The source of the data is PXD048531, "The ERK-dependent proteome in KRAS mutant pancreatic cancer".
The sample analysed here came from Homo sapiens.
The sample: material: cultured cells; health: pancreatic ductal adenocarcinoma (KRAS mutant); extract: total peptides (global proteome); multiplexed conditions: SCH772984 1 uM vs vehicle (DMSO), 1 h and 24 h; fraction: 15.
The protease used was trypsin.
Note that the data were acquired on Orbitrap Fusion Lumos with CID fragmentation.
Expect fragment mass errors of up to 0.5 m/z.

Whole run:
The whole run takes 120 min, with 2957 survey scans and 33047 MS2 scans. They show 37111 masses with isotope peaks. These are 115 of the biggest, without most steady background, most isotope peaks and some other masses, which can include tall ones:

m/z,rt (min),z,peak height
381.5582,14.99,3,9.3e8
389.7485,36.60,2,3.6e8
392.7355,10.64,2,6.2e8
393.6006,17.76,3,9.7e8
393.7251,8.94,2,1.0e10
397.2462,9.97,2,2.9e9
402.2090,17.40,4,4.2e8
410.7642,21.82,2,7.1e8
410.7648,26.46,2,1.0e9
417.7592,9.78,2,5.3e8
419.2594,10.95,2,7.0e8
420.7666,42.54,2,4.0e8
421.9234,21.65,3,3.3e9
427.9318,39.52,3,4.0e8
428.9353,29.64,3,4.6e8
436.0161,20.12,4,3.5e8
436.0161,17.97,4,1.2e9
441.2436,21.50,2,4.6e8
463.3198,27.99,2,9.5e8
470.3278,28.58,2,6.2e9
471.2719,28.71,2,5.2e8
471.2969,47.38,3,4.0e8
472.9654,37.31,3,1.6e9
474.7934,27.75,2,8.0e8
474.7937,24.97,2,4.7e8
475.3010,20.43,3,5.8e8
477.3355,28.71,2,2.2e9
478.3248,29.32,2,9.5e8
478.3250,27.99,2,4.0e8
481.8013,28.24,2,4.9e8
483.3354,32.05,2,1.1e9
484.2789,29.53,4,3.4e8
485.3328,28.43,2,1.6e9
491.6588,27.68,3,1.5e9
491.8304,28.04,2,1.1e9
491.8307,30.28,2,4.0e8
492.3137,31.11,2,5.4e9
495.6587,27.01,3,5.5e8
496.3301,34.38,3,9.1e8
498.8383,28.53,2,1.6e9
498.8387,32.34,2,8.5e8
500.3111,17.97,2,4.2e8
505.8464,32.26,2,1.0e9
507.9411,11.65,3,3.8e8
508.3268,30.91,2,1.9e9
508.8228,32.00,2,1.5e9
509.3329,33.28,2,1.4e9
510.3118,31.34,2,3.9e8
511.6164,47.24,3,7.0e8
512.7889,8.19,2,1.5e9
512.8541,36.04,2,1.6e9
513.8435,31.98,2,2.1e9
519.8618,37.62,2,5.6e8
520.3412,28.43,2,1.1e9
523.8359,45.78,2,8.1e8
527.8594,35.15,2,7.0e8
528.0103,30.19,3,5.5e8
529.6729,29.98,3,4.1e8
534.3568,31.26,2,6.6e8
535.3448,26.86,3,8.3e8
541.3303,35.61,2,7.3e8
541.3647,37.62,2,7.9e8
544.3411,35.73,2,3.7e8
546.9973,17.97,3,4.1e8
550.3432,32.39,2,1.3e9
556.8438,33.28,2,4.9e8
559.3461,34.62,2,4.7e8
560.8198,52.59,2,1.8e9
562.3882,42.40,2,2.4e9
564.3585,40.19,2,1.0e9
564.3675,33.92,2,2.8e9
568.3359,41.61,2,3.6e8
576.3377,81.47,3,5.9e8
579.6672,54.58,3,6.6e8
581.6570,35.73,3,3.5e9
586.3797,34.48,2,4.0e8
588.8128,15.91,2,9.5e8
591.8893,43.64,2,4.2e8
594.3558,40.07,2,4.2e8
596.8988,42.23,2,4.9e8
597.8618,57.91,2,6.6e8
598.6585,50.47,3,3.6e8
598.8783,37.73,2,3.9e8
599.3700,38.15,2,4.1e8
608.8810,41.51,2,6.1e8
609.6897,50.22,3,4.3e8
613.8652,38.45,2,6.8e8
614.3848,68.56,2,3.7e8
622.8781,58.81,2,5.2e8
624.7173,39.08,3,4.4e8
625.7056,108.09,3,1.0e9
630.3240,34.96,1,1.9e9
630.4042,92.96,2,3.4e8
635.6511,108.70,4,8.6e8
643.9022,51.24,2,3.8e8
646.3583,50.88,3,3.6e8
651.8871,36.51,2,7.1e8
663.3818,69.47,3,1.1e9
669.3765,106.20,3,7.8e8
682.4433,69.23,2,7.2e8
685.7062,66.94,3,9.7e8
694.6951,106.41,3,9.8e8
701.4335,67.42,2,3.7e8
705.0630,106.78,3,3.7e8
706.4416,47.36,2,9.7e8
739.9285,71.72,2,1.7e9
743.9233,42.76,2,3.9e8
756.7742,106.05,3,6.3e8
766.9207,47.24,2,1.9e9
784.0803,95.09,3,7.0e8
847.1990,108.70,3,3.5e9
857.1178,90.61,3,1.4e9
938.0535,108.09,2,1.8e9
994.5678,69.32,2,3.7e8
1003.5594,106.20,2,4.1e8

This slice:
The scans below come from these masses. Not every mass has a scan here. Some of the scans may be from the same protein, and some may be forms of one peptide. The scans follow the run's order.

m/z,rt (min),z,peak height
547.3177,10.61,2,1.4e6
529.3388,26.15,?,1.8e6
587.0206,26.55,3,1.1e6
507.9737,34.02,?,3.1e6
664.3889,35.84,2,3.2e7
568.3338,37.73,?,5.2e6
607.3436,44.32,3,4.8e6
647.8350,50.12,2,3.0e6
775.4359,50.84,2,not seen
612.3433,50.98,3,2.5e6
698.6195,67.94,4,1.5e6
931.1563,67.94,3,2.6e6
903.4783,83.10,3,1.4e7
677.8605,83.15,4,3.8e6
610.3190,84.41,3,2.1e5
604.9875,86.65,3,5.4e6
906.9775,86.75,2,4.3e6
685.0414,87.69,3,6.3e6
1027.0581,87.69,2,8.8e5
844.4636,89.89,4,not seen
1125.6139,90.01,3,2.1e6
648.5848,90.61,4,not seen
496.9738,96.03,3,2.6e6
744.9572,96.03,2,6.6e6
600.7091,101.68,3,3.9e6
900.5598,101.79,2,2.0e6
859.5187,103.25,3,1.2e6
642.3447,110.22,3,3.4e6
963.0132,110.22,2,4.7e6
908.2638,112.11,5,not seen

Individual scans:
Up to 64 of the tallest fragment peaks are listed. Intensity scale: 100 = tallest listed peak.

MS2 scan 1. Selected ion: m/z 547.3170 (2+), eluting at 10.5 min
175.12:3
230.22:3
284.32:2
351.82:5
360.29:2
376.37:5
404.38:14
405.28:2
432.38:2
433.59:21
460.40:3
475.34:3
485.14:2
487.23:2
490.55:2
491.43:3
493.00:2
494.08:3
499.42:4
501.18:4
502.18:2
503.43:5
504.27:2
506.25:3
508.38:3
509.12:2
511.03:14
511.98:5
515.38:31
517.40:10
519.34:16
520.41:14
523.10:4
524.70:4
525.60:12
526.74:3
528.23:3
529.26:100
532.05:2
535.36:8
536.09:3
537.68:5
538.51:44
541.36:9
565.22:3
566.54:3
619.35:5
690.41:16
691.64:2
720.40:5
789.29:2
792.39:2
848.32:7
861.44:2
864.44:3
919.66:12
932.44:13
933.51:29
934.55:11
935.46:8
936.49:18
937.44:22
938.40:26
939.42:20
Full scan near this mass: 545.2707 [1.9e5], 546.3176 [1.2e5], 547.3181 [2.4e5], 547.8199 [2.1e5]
ID: [+304.2071]-VSQTQAR 0.90
Protein: Protein Smaug homolog 1 (SAMD4A, Q9UPU9)
Annotation: p-18^2 = 538.51, y6 = 690.41, b1 = 404.38, b6 = 919.66, b3 = 619.35, b4 = 720.40, a1 = 376.37, b2 = 491.43, y1 = 175.12, y4 = 475.34, b1 M+1 = 405.28

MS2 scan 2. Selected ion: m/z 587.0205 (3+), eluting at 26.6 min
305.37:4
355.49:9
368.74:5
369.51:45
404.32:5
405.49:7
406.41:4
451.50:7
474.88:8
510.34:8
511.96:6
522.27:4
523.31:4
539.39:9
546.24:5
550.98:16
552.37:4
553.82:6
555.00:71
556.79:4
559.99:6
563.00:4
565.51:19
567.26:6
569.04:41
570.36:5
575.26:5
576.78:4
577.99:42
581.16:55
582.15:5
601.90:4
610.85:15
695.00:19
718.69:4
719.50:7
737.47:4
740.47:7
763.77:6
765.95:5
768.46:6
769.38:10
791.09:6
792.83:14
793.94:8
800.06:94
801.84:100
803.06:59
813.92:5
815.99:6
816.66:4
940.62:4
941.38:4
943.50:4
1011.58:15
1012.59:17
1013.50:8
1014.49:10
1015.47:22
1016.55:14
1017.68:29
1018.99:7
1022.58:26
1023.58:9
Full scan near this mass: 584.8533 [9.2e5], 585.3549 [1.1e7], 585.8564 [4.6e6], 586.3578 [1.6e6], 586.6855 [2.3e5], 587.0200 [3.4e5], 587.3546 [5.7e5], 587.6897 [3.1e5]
ID: [+304.2071]-K[+304.2071]PNAGGSPAPVR 0.98
Protein: MAP7 domain-containing protein 1 (MAP7D1, Q3KQU3)
Annotation: p-18^3 = 581.16, b1^2 = 369.51, y11 = 1022.58, b9^2 = 695.00, b7^2 = 610.85, b11^2 = 792.83, y11 M+1 = 1023.58, y5 = 539.39, y8 = 740.47, y11^2 = 511.96, b1 = 737.47

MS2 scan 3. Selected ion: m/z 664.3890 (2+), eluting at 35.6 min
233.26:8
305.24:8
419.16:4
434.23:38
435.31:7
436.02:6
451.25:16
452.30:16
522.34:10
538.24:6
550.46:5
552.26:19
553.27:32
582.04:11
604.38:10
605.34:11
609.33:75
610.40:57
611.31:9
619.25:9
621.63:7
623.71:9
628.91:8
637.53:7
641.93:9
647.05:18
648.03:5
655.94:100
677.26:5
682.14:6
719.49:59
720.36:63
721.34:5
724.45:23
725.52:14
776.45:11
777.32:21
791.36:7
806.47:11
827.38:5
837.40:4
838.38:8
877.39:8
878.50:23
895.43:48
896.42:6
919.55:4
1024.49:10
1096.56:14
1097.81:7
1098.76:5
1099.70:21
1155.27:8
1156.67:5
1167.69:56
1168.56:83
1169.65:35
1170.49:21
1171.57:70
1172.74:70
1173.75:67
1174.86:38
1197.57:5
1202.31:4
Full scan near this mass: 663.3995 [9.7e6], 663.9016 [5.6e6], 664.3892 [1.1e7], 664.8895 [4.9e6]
ID: [+304.2071]-EGLDSAK[+304.2071] 0.98
Protein: Tyrosine--tRNA ligase, mitochondrial (YARS2, Q9Y2Z4)
Annotation: y3 = 609.33, b4 = 719.49, b1 = 434.23, y4 = 724.45, y1 = 451.25, y4 M+1 = 725.52, b5 = 806.47, b3 = 604.38, y2 = 522.34, b6 = 877.39, b1 M+1 = 435.31, y5^2 = 419.16, y5 = 837.40

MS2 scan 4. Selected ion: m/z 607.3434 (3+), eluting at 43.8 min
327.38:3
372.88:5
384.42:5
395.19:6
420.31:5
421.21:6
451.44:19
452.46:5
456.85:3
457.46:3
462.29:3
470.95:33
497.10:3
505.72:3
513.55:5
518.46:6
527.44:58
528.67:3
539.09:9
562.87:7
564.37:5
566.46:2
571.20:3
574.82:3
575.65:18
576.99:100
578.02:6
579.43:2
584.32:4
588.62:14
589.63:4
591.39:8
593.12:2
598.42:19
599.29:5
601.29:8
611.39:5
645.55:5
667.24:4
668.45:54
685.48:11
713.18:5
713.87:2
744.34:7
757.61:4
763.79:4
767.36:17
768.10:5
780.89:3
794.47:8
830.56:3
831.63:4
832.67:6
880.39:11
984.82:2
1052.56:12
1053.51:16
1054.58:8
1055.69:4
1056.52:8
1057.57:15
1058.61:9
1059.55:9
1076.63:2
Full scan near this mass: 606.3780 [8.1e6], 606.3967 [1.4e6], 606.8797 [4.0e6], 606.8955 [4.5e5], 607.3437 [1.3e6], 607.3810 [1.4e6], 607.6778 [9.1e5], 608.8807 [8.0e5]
ID: [+304.2071]-HAAC[+57.0215]PVLVGC[+57.0215]K[+304.2071] 0.99
Protein: Prolyl 4-hydroxylase subunit alpha-2 (P4HA2, O15460)
Annotation: b8^2 = 576.99, b7^2 = 527.44, y3 = 668.45, b6^2 = 470.95, y1 = 451.44, y4 = 767.36, b7 = 1053.51, b10^2 = 685.48, y5 = 880.39, y7-17 = 1059.55, y7^2 = 539.09, b7 M+1 = 1054.58, b4 = 744.34, b5^2 = 421.21, y1 M+1 = 452.46, y2 = 611.39, b3 = 584.32, y7 = 1076.63

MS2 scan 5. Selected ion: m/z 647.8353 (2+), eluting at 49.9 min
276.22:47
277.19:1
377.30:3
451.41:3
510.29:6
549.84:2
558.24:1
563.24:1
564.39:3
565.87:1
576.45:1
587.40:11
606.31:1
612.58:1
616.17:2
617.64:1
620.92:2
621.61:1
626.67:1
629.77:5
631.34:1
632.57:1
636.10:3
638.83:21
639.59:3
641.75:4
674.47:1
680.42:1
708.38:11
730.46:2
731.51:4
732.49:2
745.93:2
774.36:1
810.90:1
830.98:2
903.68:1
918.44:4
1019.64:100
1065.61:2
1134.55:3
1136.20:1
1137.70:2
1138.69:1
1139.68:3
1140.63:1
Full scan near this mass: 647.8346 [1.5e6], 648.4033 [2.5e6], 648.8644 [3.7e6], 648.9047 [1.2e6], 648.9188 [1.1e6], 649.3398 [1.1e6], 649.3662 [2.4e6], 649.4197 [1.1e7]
ID: [+304.2071]-SASASPLTPC[+57.0215] 0.98
Protein: MAP7 domain-containing protein 1 (MAP7D1, Q3KQU3)
Annotation: b8 = 1019.64, y2 = 276.22, p-18^2 = 638.83, b5 = 708.38, y5 = 587.40, b7 = 918.44, y3 = 377.30

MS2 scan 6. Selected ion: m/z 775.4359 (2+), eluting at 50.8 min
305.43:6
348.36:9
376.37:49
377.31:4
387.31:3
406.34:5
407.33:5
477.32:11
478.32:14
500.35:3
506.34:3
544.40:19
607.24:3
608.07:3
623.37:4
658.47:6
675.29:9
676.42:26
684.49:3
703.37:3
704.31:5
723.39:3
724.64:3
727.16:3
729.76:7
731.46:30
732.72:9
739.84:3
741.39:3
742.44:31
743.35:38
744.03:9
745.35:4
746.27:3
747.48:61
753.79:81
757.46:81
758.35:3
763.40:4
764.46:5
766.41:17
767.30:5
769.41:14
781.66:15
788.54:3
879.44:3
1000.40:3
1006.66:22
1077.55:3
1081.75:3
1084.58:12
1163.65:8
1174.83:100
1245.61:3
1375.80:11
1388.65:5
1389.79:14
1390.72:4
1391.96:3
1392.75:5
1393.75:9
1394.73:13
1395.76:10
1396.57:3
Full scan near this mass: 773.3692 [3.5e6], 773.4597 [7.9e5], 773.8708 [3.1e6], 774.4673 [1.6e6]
ID: [+304.2071]-APAPQPPSLPDR 0.99
Protein: Isoform 2 of Synaptopodin (SYNPO, Q8N3V7-2) (or a close relative)
Annotation: y11 = 1174.83, b1 = 376.37, y9 = 1006.66, b3 = 544.40, p-18^2 = 766.41, y7 = 781.66, b5 = 769.41, b11 = 1375.80, a1 = 348.36, b9 = 1163.65, y7-17 = 764.46, b4-18 = 623.37, b1 M+1 = 377.31, y7-18 = 763.40, y6 = 684.49, y3 = 387.31, y4 = 500.35, y10 = 1077.55

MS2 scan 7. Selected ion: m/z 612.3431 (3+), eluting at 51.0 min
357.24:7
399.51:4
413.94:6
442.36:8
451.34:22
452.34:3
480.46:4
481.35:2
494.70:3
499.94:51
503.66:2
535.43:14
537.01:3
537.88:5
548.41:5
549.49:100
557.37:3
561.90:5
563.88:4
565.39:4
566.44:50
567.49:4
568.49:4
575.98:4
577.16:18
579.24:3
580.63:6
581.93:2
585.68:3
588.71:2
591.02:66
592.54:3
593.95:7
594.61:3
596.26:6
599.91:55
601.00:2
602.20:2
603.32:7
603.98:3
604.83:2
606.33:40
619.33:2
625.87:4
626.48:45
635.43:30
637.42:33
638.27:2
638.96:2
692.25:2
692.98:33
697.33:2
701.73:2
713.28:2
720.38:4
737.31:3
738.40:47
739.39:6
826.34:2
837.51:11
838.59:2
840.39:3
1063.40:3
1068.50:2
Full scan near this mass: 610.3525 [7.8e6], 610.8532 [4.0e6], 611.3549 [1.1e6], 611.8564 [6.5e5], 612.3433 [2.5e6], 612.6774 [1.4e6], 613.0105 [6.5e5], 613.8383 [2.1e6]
ID: [+304.2071]-HVGDLGN[+0.9840]VTADK[+304.2071] 0.95
Protein: Superoxide dismutase [Cu-Zn] (SOD1, P00441)
Annotation: b8^2 = 549.49, b9-18^2 = 591.02, b9^2 = 599.91, b7^2 = 499.94, y2 = 566.44, y4 = 738.40, b10-18^2 = 626.48, p-18^3 = 606.33, y3 = 637.42, b11^2 = 692.98, b10^2 = 635.43, y1 = 451.34, y5 = 837.51, b1 or b6^2 = 442.36, y4 M+1 = 739.39, y2-18 = 548.41, y8^2 = 561.90, y2 M+1 = 567.49, y1 M+1 = 452.34, y3 M+1 = 638.27, y5 M+1 = 838.59

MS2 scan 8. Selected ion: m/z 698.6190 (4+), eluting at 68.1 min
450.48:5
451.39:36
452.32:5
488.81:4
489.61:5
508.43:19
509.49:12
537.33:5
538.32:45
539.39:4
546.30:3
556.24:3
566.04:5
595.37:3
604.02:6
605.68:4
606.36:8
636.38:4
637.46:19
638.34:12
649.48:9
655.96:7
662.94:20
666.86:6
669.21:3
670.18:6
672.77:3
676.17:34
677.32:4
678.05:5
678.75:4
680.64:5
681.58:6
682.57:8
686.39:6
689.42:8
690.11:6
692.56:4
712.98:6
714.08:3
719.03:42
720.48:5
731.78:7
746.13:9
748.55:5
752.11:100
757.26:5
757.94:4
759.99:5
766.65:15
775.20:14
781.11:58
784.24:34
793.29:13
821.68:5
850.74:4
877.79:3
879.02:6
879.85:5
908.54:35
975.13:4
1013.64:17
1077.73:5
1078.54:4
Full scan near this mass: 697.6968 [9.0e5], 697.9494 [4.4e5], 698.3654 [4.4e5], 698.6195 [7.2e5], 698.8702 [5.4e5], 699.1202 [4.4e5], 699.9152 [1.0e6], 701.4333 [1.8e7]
ID: [+304.2071]-DNWSSSDGK[+304.2071]DDPIEVSK[+304.2071] 0.99
Protein: Nuclear pore complex protein Nup133 (NUP133, Q8WUM0)
Annotation: y2 = 538.32, y1 = 451.39, b11^2 = 908.54, y3 = 637.46, b13^2 = 1013.64, y4 = 766.65, b9^2 = 793.29, y1 M+1 = 452.32, b3 = 720.48, y2 M+1 = 539.39

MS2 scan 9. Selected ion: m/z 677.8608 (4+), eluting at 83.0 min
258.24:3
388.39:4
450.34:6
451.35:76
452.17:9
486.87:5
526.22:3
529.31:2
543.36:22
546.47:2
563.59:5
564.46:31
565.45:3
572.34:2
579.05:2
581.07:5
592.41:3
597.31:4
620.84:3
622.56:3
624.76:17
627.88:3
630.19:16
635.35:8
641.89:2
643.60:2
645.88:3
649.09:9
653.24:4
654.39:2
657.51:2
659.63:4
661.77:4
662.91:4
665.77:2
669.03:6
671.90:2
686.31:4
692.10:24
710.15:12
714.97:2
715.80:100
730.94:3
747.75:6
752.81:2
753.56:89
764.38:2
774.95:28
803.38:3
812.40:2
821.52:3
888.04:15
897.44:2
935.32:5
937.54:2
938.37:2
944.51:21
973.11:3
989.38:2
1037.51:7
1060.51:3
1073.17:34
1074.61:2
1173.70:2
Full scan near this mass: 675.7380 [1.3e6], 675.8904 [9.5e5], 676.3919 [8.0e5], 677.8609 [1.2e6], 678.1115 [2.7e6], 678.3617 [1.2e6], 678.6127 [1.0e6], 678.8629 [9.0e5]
ID: [+304.2071]-HIDC[+57.0215]AAIYGNEPEIGEALK[+304.2071] 0.99
Protein: Aldo-keto reductase family 1 member A1 (AKR1A1, P14550)
Annotation: y1 = 451.35, b17^2 = 1073.17, y2 = 564.46, b11^2 = 774.95, b7^2 = 543.36, b14^2 or a6 = 944.51, b8^2 = 624.76, b13^2 = 888.04, b10^2 = 710.15, y1 M+1 = 452.17, y3 = 635.35, b16^2 = 1037.51, b6^2 = 486.87, y8^2 = 581.07, y2 M+1 = 565.45, y5 = 821.52, b15^2 = 973.11, y11^2 = 730.94, y2-18 = 546.47, y4 = 764.38

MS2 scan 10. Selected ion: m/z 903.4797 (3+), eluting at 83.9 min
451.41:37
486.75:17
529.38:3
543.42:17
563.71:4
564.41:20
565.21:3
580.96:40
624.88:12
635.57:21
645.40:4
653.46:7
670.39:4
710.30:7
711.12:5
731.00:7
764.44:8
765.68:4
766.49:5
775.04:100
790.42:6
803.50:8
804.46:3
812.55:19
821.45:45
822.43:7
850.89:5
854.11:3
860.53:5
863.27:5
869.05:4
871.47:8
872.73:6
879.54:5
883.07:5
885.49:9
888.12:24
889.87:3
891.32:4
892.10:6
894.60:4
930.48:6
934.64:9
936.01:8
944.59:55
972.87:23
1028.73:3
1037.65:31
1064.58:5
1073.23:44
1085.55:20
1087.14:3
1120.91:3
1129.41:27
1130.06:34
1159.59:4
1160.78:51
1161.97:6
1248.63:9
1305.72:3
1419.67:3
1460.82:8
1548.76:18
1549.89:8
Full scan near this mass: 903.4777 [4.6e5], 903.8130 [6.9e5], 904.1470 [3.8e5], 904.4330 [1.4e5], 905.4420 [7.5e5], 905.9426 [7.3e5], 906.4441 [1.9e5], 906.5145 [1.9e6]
Same neutral mass as scan 9, in a different charge state. The peaks in common include scan 9's b17^2, y1, y2, y3, y4, y5, y8^2 and y11^2.
ID: [+304.2071]-HIDC[+57.0215]AAIYGNEPEIGEALK[+304.2071] 0.99
Protein: Aldo-keto reductase family 1 member A1 (AKR1A1, P14550)
Annotation: b11^2 = 775.04, b14^2 = 944.59, y8 = 1160.78, y5 = 821.45, b17^2 = 1073.23, y8^2 = 580.96, y1 = 451.41, b16^2 = 1037.65, b18^2 = 1129.41, b13^2 = 888.12, b15^2 = 972.87, y3 = 635.57, b7 = 1085.55, y2 = 564.41, y12^2 or b4-18 = 812.55, b11 = 1548.76, b7^2 = 543.42, b6^2 = 486.75, b8^2 = 624.88, b8 = 1248.63, y6 = 934.64, y4 = 764.44, b11 M+1 = 1549.89, y11 = 1460.82, y11^2 = 731.00, y5 M+1 = 822.43, b10^2 = 710.30, y8 M+1 = 1161.97, y9^2 = 645.40, b3 = 670.39, y13^2 = 869.05, b9 = 1305.72, b10 = 1419.67

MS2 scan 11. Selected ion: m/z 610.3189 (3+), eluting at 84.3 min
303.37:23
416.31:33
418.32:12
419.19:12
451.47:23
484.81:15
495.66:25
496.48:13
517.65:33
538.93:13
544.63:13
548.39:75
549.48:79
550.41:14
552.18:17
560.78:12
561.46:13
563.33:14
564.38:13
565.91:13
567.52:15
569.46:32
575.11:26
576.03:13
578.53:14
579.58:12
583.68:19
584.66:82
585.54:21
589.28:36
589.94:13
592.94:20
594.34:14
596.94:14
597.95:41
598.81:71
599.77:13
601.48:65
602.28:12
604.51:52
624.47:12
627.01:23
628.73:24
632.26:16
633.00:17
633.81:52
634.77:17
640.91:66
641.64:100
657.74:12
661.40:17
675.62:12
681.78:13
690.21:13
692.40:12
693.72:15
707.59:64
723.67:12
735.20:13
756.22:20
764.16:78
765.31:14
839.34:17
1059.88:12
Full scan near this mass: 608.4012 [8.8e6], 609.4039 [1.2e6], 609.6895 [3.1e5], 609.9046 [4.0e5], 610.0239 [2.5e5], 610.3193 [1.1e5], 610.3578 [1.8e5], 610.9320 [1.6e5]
ID: [+304.2071]-LVSQEEM[+15.9949]EFIQR 0.90
Protein: Alpha-ketoglutarate dehydrogenase component 4 (KGD4, P82909)
Annotation: y8^2 = 549.48, b10^2 = 764.16, b9^2 = 707.59, b8^2 = 633.81, y3 = 416.31, b2 = 517.65, b7^2 = 569.46, y2 = 303.37, y6 = 839.34, y7^2 = 484.81, y4 = 563.33, y5 = 692.40, b1 = 418.32

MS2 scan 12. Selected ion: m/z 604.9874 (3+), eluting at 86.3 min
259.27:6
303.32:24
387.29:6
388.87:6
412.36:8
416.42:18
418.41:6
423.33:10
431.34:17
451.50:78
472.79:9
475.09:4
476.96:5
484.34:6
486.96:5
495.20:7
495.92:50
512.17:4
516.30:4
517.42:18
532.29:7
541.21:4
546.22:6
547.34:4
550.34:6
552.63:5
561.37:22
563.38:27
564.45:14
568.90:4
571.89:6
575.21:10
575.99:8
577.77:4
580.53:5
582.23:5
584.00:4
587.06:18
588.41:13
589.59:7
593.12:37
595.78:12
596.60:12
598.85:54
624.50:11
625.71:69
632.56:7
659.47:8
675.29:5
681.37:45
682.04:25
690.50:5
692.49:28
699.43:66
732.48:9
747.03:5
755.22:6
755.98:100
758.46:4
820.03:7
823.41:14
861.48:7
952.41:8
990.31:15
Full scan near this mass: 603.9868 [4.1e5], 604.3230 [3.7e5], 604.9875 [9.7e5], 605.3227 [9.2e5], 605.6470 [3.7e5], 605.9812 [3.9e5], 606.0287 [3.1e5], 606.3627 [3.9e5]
Relative to scan 11, this peptide measures about 15.99 Da lighter. Shared peaks include that scan's b1, b2, y2, y3, y4 and y5. Moved by the same mass, divided by the ion's charge: scan 11's b7^2 to 561.37, b8^2 to 625.71, b9^2 to 699.43, b10^2 to 755.98, y6 to 823.41.
ID: [+304.2071]-LVSQEEMEFIQR 0.99
Protein: Alpha-ketoglutarate dehydrogenase component 4 (KGD4, P82909)
Annotation: b10^2 = 755.98, b8^2 = 625.71, b9^2 = 699.43, b6^2 = 495.92, y5 = 692.49, y4 = 563.38, y2 = 303.32, b7^2 = 561.37, y3 = 416.42, b2 = 517.42, b5^2 = 431.34, y6 = 823.41, b4 = 732.48, y7 = 952.41, y6^2 = 412.36, b11^2 = 820.03, b5 = 861.48, b1 = 418.41, y7^2 = 476.96, y8^2 = 541.21

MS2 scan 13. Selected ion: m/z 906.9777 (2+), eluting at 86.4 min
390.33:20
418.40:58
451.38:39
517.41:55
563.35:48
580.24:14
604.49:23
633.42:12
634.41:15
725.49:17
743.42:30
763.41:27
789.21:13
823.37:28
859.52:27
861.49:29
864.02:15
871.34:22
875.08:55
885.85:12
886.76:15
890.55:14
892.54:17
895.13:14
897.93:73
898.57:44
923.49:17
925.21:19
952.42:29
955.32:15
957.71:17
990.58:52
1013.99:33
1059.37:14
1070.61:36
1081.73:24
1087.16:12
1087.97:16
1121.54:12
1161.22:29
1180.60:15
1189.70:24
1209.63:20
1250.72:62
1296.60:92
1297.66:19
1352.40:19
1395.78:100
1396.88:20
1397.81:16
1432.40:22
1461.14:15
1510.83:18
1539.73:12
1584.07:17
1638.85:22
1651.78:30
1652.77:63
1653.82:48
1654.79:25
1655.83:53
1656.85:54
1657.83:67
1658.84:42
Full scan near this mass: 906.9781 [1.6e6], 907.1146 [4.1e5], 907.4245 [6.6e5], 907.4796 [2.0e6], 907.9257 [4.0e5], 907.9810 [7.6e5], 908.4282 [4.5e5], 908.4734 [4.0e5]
Same neutral mass as scan 12, in a different charge state and at about the same time. Shared peaks include that scan's b1, b2, b5, y4, y6 and y7.
ID: [+304.2071]-LVSQEEMEFIQR 0.99
Protein: Alpha-ketoglutarate dehydrogenase component 4 (KGD4, P82909)
Annotation: y11 = 1395.78, y10 = 1296.60, p-18^2 = 897.93, b8 = 1250.72, b1 = 418.40, b2 = 517.41, b6 = 990.58, y4 = 563.35, b5 = 861.49, y7 = 952.42, y6 = 823.37, b3 = 604.49, b11 = 1638.85, a1 = 390.33, y9 = 1209.63, y11 M+1 = 1396.88, y10 M+1 = 1297.66, b10 = 1510.83, b7 = 1121.54

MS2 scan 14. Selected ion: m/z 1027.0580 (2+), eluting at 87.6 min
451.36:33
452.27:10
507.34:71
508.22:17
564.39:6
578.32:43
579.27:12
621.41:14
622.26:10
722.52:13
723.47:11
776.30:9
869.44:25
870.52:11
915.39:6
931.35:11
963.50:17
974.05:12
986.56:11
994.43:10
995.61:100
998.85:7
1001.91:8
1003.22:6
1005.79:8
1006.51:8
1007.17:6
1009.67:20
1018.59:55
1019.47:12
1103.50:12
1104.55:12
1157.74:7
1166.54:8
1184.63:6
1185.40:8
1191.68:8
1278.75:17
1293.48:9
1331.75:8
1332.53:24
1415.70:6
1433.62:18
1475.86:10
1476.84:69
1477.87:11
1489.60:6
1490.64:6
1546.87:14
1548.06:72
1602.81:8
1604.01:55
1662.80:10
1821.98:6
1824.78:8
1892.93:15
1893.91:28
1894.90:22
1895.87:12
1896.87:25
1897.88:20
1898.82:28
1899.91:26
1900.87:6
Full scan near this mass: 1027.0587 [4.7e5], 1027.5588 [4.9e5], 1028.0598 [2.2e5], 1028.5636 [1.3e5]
ID: [+304.2071]-SDAPTSSSFFTGLK[+304.2071] 0.99
Protein: SH3 domain-binding protein 4 (SH3BP4, Q9P0V3)
Annotation: b2 = 507.34, b3 = 578.32, y1 = 451.36, y5 = 869.44, b2 M+1 = 508.22, y12 = 1546.87, y3 = 621.41, y4 = 722.52, b3 M+1 = 579.27, y5 M+1 = 870.52, y1 M+1 = 452.27, y11 = 1475.86, b5 = 776.30, b9-18 = 1166.54, b13 = 1602.81, b10 = 1331.75, b9 = 1184.63, b12 M+1 = 1490.64, y2 = 564.39, b11-17 = 1415.70, b12 = 1489.60

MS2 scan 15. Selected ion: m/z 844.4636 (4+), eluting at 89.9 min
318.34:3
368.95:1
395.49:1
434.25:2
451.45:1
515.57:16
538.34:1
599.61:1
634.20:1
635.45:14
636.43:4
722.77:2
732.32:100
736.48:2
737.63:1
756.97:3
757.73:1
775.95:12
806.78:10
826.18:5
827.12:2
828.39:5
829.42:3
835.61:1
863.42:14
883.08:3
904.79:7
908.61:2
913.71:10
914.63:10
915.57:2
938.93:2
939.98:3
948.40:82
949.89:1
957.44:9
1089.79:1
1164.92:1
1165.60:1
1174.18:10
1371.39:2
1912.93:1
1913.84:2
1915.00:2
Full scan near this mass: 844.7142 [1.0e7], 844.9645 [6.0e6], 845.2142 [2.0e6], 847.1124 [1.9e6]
ID: [+304.2071]-EQPPAETPTDAAVLTSPPAPAPPVTPSK[+304.2071] 0.90
Protein: MAP7 domain-containing protein 1 (MAP7D1, Q3KQU3)
Annotation: y12^2 = 732.32, b16-18^2 = 948.40, y7^2 = 515.57, b14^2 = 863.42, y3 = 635.45, b15^2 = 913.71, b13^2 = 806.78, b16^2 = 957.44, y14^2 = 826.18, y3 M+1 = 636.43, b12^2 = 756.97, y3^2 = 318.34, b1 = 434.25, y4 = 736.48, b16 M+1 = 1913.84, y2 = 538.34, b16 = 1912.93, y4 M+1 = 737.63

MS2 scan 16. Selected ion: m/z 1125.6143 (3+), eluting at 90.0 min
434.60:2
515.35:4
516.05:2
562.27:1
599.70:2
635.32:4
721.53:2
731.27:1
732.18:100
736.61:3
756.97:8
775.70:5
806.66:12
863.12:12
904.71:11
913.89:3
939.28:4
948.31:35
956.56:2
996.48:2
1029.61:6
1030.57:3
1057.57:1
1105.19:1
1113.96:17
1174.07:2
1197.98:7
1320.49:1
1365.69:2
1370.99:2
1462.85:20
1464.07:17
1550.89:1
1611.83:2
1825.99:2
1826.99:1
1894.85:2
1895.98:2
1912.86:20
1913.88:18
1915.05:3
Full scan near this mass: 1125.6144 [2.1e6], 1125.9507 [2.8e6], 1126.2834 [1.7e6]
Same neutral mass as scan 15, at another charge and at about the same time. Shared peaks include scan 15's b13^2, b14^2, b15^2, b16, y3, y4, y7^2 and y12^2.
ID: [+304.2071]-EQPPAETPTDAAVLTSPPAPAPPVTPSK[+304.2071] 0.90
Protein: MAP7 domain-containing protein 1 (MAP7D1, Q3KQU3)
Annotation: y12^2 = 732.18, b16-18^2 = 948.31, y12 or b27^2 = 1462.85, b16 = 1912.86, b16 M+1 = 1913.88, b13^2 = 806.66, b14^2 = 863.12, b15-18^2 = 904.71, b12^2 = 756.97, y7 = 1029.61, y13^2 = 775.70, y7^2 = 515.35, y3 = 635.32, b6-17 = 939.28, y4 = 736.61, y7 M+1 = 1030.57, b15^2 = 913.89, b16-18 = 1894.85, b21^2 = 1174.07, b25^2 = 1370.99, b6 = 956.56, b15 = 1825.99, b13 = 1611.83, b15 M+1 = 1826.99, b2 = 562.27, b7 = 1057.57

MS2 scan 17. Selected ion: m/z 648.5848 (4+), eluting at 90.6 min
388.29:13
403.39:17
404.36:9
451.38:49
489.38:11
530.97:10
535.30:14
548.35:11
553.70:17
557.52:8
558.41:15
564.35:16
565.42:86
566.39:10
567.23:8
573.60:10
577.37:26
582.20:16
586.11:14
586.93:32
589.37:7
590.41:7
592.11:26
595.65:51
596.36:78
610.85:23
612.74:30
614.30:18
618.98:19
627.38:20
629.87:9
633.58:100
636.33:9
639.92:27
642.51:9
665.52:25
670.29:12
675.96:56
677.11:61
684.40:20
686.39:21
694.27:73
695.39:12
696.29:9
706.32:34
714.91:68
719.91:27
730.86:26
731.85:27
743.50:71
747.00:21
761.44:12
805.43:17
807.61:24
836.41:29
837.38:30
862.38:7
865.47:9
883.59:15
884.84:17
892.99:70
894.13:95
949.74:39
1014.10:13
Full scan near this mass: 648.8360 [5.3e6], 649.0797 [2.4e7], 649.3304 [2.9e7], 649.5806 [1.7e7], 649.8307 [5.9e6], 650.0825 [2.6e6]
ID: no peptide assigned

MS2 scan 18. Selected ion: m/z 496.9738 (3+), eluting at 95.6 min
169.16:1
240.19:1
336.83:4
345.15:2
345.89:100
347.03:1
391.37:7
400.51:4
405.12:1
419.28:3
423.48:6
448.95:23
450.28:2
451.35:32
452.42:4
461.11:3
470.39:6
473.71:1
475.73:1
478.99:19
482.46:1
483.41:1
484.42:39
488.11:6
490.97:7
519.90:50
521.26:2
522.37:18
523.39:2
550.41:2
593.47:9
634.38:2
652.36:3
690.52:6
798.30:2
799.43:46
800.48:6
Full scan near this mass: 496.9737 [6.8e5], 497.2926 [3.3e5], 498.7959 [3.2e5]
ID: [+304.2071]-LFSFPAAK[+304.2071] 0.99
Protein: Inverted formin-2 (INF2, Q27J81)
Annotation: y4^2 = 345.89, b7^2 = 519.90, b4 = 799.43, b6^2 = 484.42, y1 = 451.35, b5^2 = 448.95, y2 = 522.37, y3 = 593.47, b4-18^2 = 391.37, y4 = 690.52, b4 M+1 = 800.48, b4^2 = 400.51, y1 M+1 = 452.42, b3 = 652.36, y5^2 = 419.28, b3-18 = 634.38, y2 M+1 = 523.39

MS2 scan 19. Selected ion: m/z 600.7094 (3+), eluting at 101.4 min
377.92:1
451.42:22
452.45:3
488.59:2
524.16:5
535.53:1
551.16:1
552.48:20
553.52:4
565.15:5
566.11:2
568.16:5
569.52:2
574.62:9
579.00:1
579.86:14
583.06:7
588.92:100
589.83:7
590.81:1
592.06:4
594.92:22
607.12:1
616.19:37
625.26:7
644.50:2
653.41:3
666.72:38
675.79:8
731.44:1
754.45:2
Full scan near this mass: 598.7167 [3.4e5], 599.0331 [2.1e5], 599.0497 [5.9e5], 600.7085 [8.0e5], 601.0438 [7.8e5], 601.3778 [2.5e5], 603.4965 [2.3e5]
ID: [+304.2071]-IILSPFATTTK[+304.2071] 0.99
Protein: SH3 domain-binding protein 4 (SH3BP4, Q9P0V3)
Annotation: b10-18^2 = 666.72, b9-18^2 = 616.19, p-18^3 = 594.92, y1 = 451.42, y2 = 552.48, b8^2 = 574.62, b10^2 = 675.79, y2 M+1 = 553.52, y1 M+1 = 452.45, y3 = 653.41

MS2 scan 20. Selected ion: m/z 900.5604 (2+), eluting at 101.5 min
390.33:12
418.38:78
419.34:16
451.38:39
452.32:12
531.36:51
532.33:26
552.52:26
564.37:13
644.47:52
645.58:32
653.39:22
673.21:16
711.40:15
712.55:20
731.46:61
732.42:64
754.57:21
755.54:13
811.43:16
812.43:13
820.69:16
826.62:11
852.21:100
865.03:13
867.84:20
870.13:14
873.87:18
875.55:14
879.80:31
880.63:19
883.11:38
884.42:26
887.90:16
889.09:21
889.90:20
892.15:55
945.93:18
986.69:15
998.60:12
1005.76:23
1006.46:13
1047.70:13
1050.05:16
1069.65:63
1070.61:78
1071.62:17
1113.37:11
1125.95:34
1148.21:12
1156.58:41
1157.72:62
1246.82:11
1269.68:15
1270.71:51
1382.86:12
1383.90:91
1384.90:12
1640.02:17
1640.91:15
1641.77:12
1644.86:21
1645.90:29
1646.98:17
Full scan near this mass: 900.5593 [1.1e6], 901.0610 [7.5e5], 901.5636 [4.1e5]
The same neutral mass as scan 19, at another charge and at about the same time. Recurring here: scan 19's y1, y2 and y3.
ID: [+304.2071]-IILSPFATTTK[+304.2071] 0.99
Protein: SH3 domain-binding protein 4 (SH3BP4, Q9P0V3)
Annotation: b1 = 418.38, y7 = 1069.65, b4 = 731.46, b3 = 644.47, b2 = 531.36, y8 = 1156.58, y1 = 451.38, y2 = 552.52, y3 = 653.39, y4 = 754.57, b1 M+1 = 419.34, y9 = 1269.68, y4 M+1 = 755.54, y1 M+1 = 452.32, y10 = 1382.86, a1 = 390.33

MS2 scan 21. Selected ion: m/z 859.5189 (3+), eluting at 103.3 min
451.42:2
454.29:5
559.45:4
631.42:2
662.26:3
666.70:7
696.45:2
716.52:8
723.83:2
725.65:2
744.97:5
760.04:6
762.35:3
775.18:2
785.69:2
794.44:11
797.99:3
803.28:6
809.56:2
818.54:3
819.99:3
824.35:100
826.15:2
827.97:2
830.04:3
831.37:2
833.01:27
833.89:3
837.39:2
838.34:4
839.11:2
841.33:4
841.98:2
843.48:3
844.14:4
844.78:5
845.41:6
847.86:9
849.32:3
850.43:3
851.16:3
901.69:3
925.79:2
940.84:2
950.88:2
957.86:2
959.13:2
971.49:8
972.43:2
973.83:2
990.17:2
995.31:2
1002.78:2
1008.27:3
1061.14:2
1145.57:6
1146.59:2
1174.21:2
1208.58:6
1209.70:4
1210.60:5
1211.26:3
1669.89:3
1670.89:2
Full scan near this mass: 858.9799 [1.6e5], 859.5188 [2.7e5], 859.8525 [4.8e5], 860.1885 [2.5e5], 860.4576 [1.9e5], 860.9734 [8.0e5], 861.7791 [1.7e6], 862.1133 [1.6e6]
ID: [+304.2071]-K[+304.2071]GLPLGSAVSSPVLFSPVGR 0.99
Protein: Nuclear pore complex protein Nup133 (NUP133, Q8WUM0)
Annotation: b2 = 794.44, y9 = 971.49, b9^2 = 716.52, b10^2 = 760.04, y11 = 1145.57, b3^2 = 454.29, b5^2 = 559.45, y6 = 662.26, b13^2 = 901.69, y17 = 1669.89, b7^2 = 631.42, y17 M+1 = 1670.89, y9 M+1 = 972.43, y11 M+1 = 1146.59

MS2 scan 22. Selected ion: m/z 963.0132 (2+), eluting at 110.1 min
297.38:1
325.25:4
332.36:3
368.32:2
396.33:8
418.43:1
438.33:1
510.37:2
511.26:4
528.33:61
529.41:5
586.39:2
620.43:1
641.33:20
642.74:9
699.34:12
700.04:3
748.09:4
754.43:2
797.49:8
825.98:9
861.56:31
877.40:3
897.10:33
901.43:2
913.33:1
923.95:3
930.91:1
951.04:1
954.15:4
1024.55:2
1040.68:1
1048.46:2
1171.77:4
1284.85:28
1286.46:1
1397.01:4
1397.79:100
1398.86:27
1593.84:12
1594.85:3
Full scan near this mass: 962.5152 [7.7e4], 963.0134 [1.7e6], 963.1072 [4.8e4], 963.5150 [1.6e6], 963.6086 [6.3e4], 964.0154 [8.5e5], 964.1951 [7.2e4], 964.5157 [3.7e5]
ID: [+304.2071]-LAMQEFM[+15.9949]ILPVGAAN 0.99
Protein: Alpha-enolase (ENO1, P06733)
Annotation: b9 = 1397.79, y6 = 528.33, b8 = 1284.85, b9 M+1 = 1398.86, y7 = 641.33, b11 = 1593.84, y6 M+1 = 529.41, p-18^2 = 954.15, y6-17 = 511.26, b7 = 1171.77, b11 M+1 = 1594.85, b5 = 877.40, y4 = 332.36, y8 = 754.43, y9 = 901.43, y6-18 = 510.37, b6 = 1024.55, b1 = 418.43, b3 = 620.43

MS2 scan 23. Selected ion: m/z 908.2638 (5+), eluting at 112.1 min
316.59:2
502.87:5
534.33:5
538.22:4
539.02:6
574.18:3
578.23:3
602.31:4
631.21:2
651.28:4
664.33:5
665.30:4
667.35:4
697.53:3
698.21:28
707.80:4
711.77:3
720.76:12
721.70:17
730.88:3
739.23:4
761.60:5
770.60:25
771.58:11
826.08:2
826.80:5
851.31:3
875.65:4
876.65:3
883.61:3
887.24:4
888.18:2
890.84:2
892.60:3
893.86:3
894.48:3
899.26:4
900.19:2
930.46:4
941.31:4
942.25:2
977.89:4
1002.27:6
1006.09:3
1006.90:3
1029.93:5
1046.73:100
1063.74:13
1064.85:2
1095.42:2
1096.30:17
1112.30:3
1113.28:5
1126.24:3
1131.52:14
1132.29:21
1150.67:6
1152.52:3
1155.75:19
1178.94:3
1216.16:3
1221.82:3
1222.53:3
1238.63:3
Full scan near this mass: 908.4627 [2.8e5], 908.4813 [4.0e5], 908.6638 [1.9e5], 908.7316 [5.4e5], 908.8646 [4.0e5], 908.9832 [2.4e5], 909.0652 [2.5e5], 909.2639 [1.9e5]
ID: no confident match

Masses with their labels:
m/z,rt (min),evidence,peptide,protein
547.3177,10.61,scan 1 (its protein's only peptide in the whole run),[+304.2071]-VSQTQAR,SAMD4A (rests on one peptide)
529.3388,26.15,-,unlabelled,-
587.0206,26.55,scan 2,[+304.2071]-K[+304.2071]PNAGGSPAPVR,MAP7D1
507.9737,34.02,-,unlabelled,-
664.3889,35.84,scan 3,[+304.2071]-EGLDSAK[+304.2071],YARS2
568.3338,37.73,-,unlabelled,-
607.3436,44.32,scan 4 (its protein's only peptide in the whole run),[+304.2071]-HAAC[+57.0215]PVLVGC[+57.0215]K[+304.2071],P4HA2 (rests on one peptide)
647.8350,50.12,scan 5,[+304.2071]-SASASPLTPC[+57.0215],MAP7D1
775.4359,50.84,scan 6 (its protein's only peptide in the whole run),[+304.2071]-APAPQPPSLPDR,SYNPO (or a close relative) (rests on one peptide)
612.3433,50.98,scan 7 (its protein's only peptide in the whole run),[+304.2071]-HVGDLGN[+0.9840]VTADK[+304.2071],SOD1 (rests on one peptide)
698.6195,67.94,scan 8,[+304.2071]-DNWSSSDGK[+304.2071]DDPIEVSK[+304.2071],NUP133
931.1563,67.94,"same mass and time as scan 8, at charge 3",[+304.2071]-DNWSSSDGK[+304.2071]DDPIEVSK[+304.2071],NUP133
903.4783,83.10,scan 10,[+304.2071]-HIDC[+57.0215]AAIYGNEPEIGEALK[+304.2071],AKR1A1
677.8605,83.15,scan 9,[+304.2071]-HIDC[+57.0215]AAIYGNEPEIGEALK[+304.2071],AKR1A1
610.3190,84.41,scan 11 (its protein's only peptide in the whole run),[+304.2071]-LVSQEEM[+15.9949]EFIQR,KGD4 (rests on one peptide)
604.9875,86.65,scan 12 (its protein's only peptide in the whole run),[+304.2071]-LVSQEEMEFIQR,KGD4 (rests on one peptide)
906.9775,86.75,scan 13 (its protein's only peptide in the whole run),[+304.2071]-LVSQEEMEFIQR,KGD4 (rests on one peptide)
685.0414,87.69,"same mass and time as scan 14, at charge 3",[+304.2071]-SDAPTSSSFFTGLK[+304.2071],SH3BP4
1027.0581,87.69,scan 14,[+304.2071]-SDAPTSSSFFTGLK[+304.2071],SH3BP4
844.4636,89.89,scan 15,[+304.2071]-EQPPAETPTDAAVLTSPPAPAPPVTPSK[+304.2071],MAP7D1
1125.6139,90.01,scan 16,[+304.2071]-EQPPAETPTDAAVLTSPPAPAPPVTPSK[+304.2071],MAP7D1
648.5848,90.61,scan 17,unlabelled,-
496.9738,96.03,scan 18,[+304.2071]-LFSFPAAK[+304.2071],INF2
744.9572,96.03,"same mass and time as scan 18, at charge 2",[+304.2071]-LFSFPAAK[+304.2071],INF2
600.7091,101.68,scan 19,[+304.2071]-IILSPFATTTK[+304.2071],SH3BP4
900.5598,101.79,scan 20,[+304.2071]-IILSPFATTTK[+304.2071],SH3BP4
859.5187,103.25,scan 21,[+304.2071]-K[+304.2071]GLPLGSAVSSPVLFSPVGR,NUP133
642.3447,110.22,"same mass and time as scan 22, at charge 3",[+304.2071]-LAMQEFM[+15.9949]ILPVGAAN,ENO1
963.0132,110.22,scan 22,[+304.2071]-LAMQEFM[+15.9949]ILPVGAAN,ENO1
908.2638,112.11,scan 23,unlabelled,-

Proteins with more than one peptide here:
- Scans 2, 5, 15 and 16: 3 peptides of MAP7 domain-containing protein 1 (MAP7D1, Q3KQU3). These scans cover residues 364-373, 393-404 and 561-588 of its 841 residues.
- Scans 8 and 21: 2 peptides of Nuclear pore complex protein Nup133 (NUP133, Q8WUM0). These scans cover residues 35-54 and 1081-1097 of its 1156 residues.
- Scans 14, 19 and 20: 2 peptides of SH3 domain-binding protein 4 (SH3BP4, Q9P0V3). These scans cover residues 257-270 and 634-644 of its 963 residues.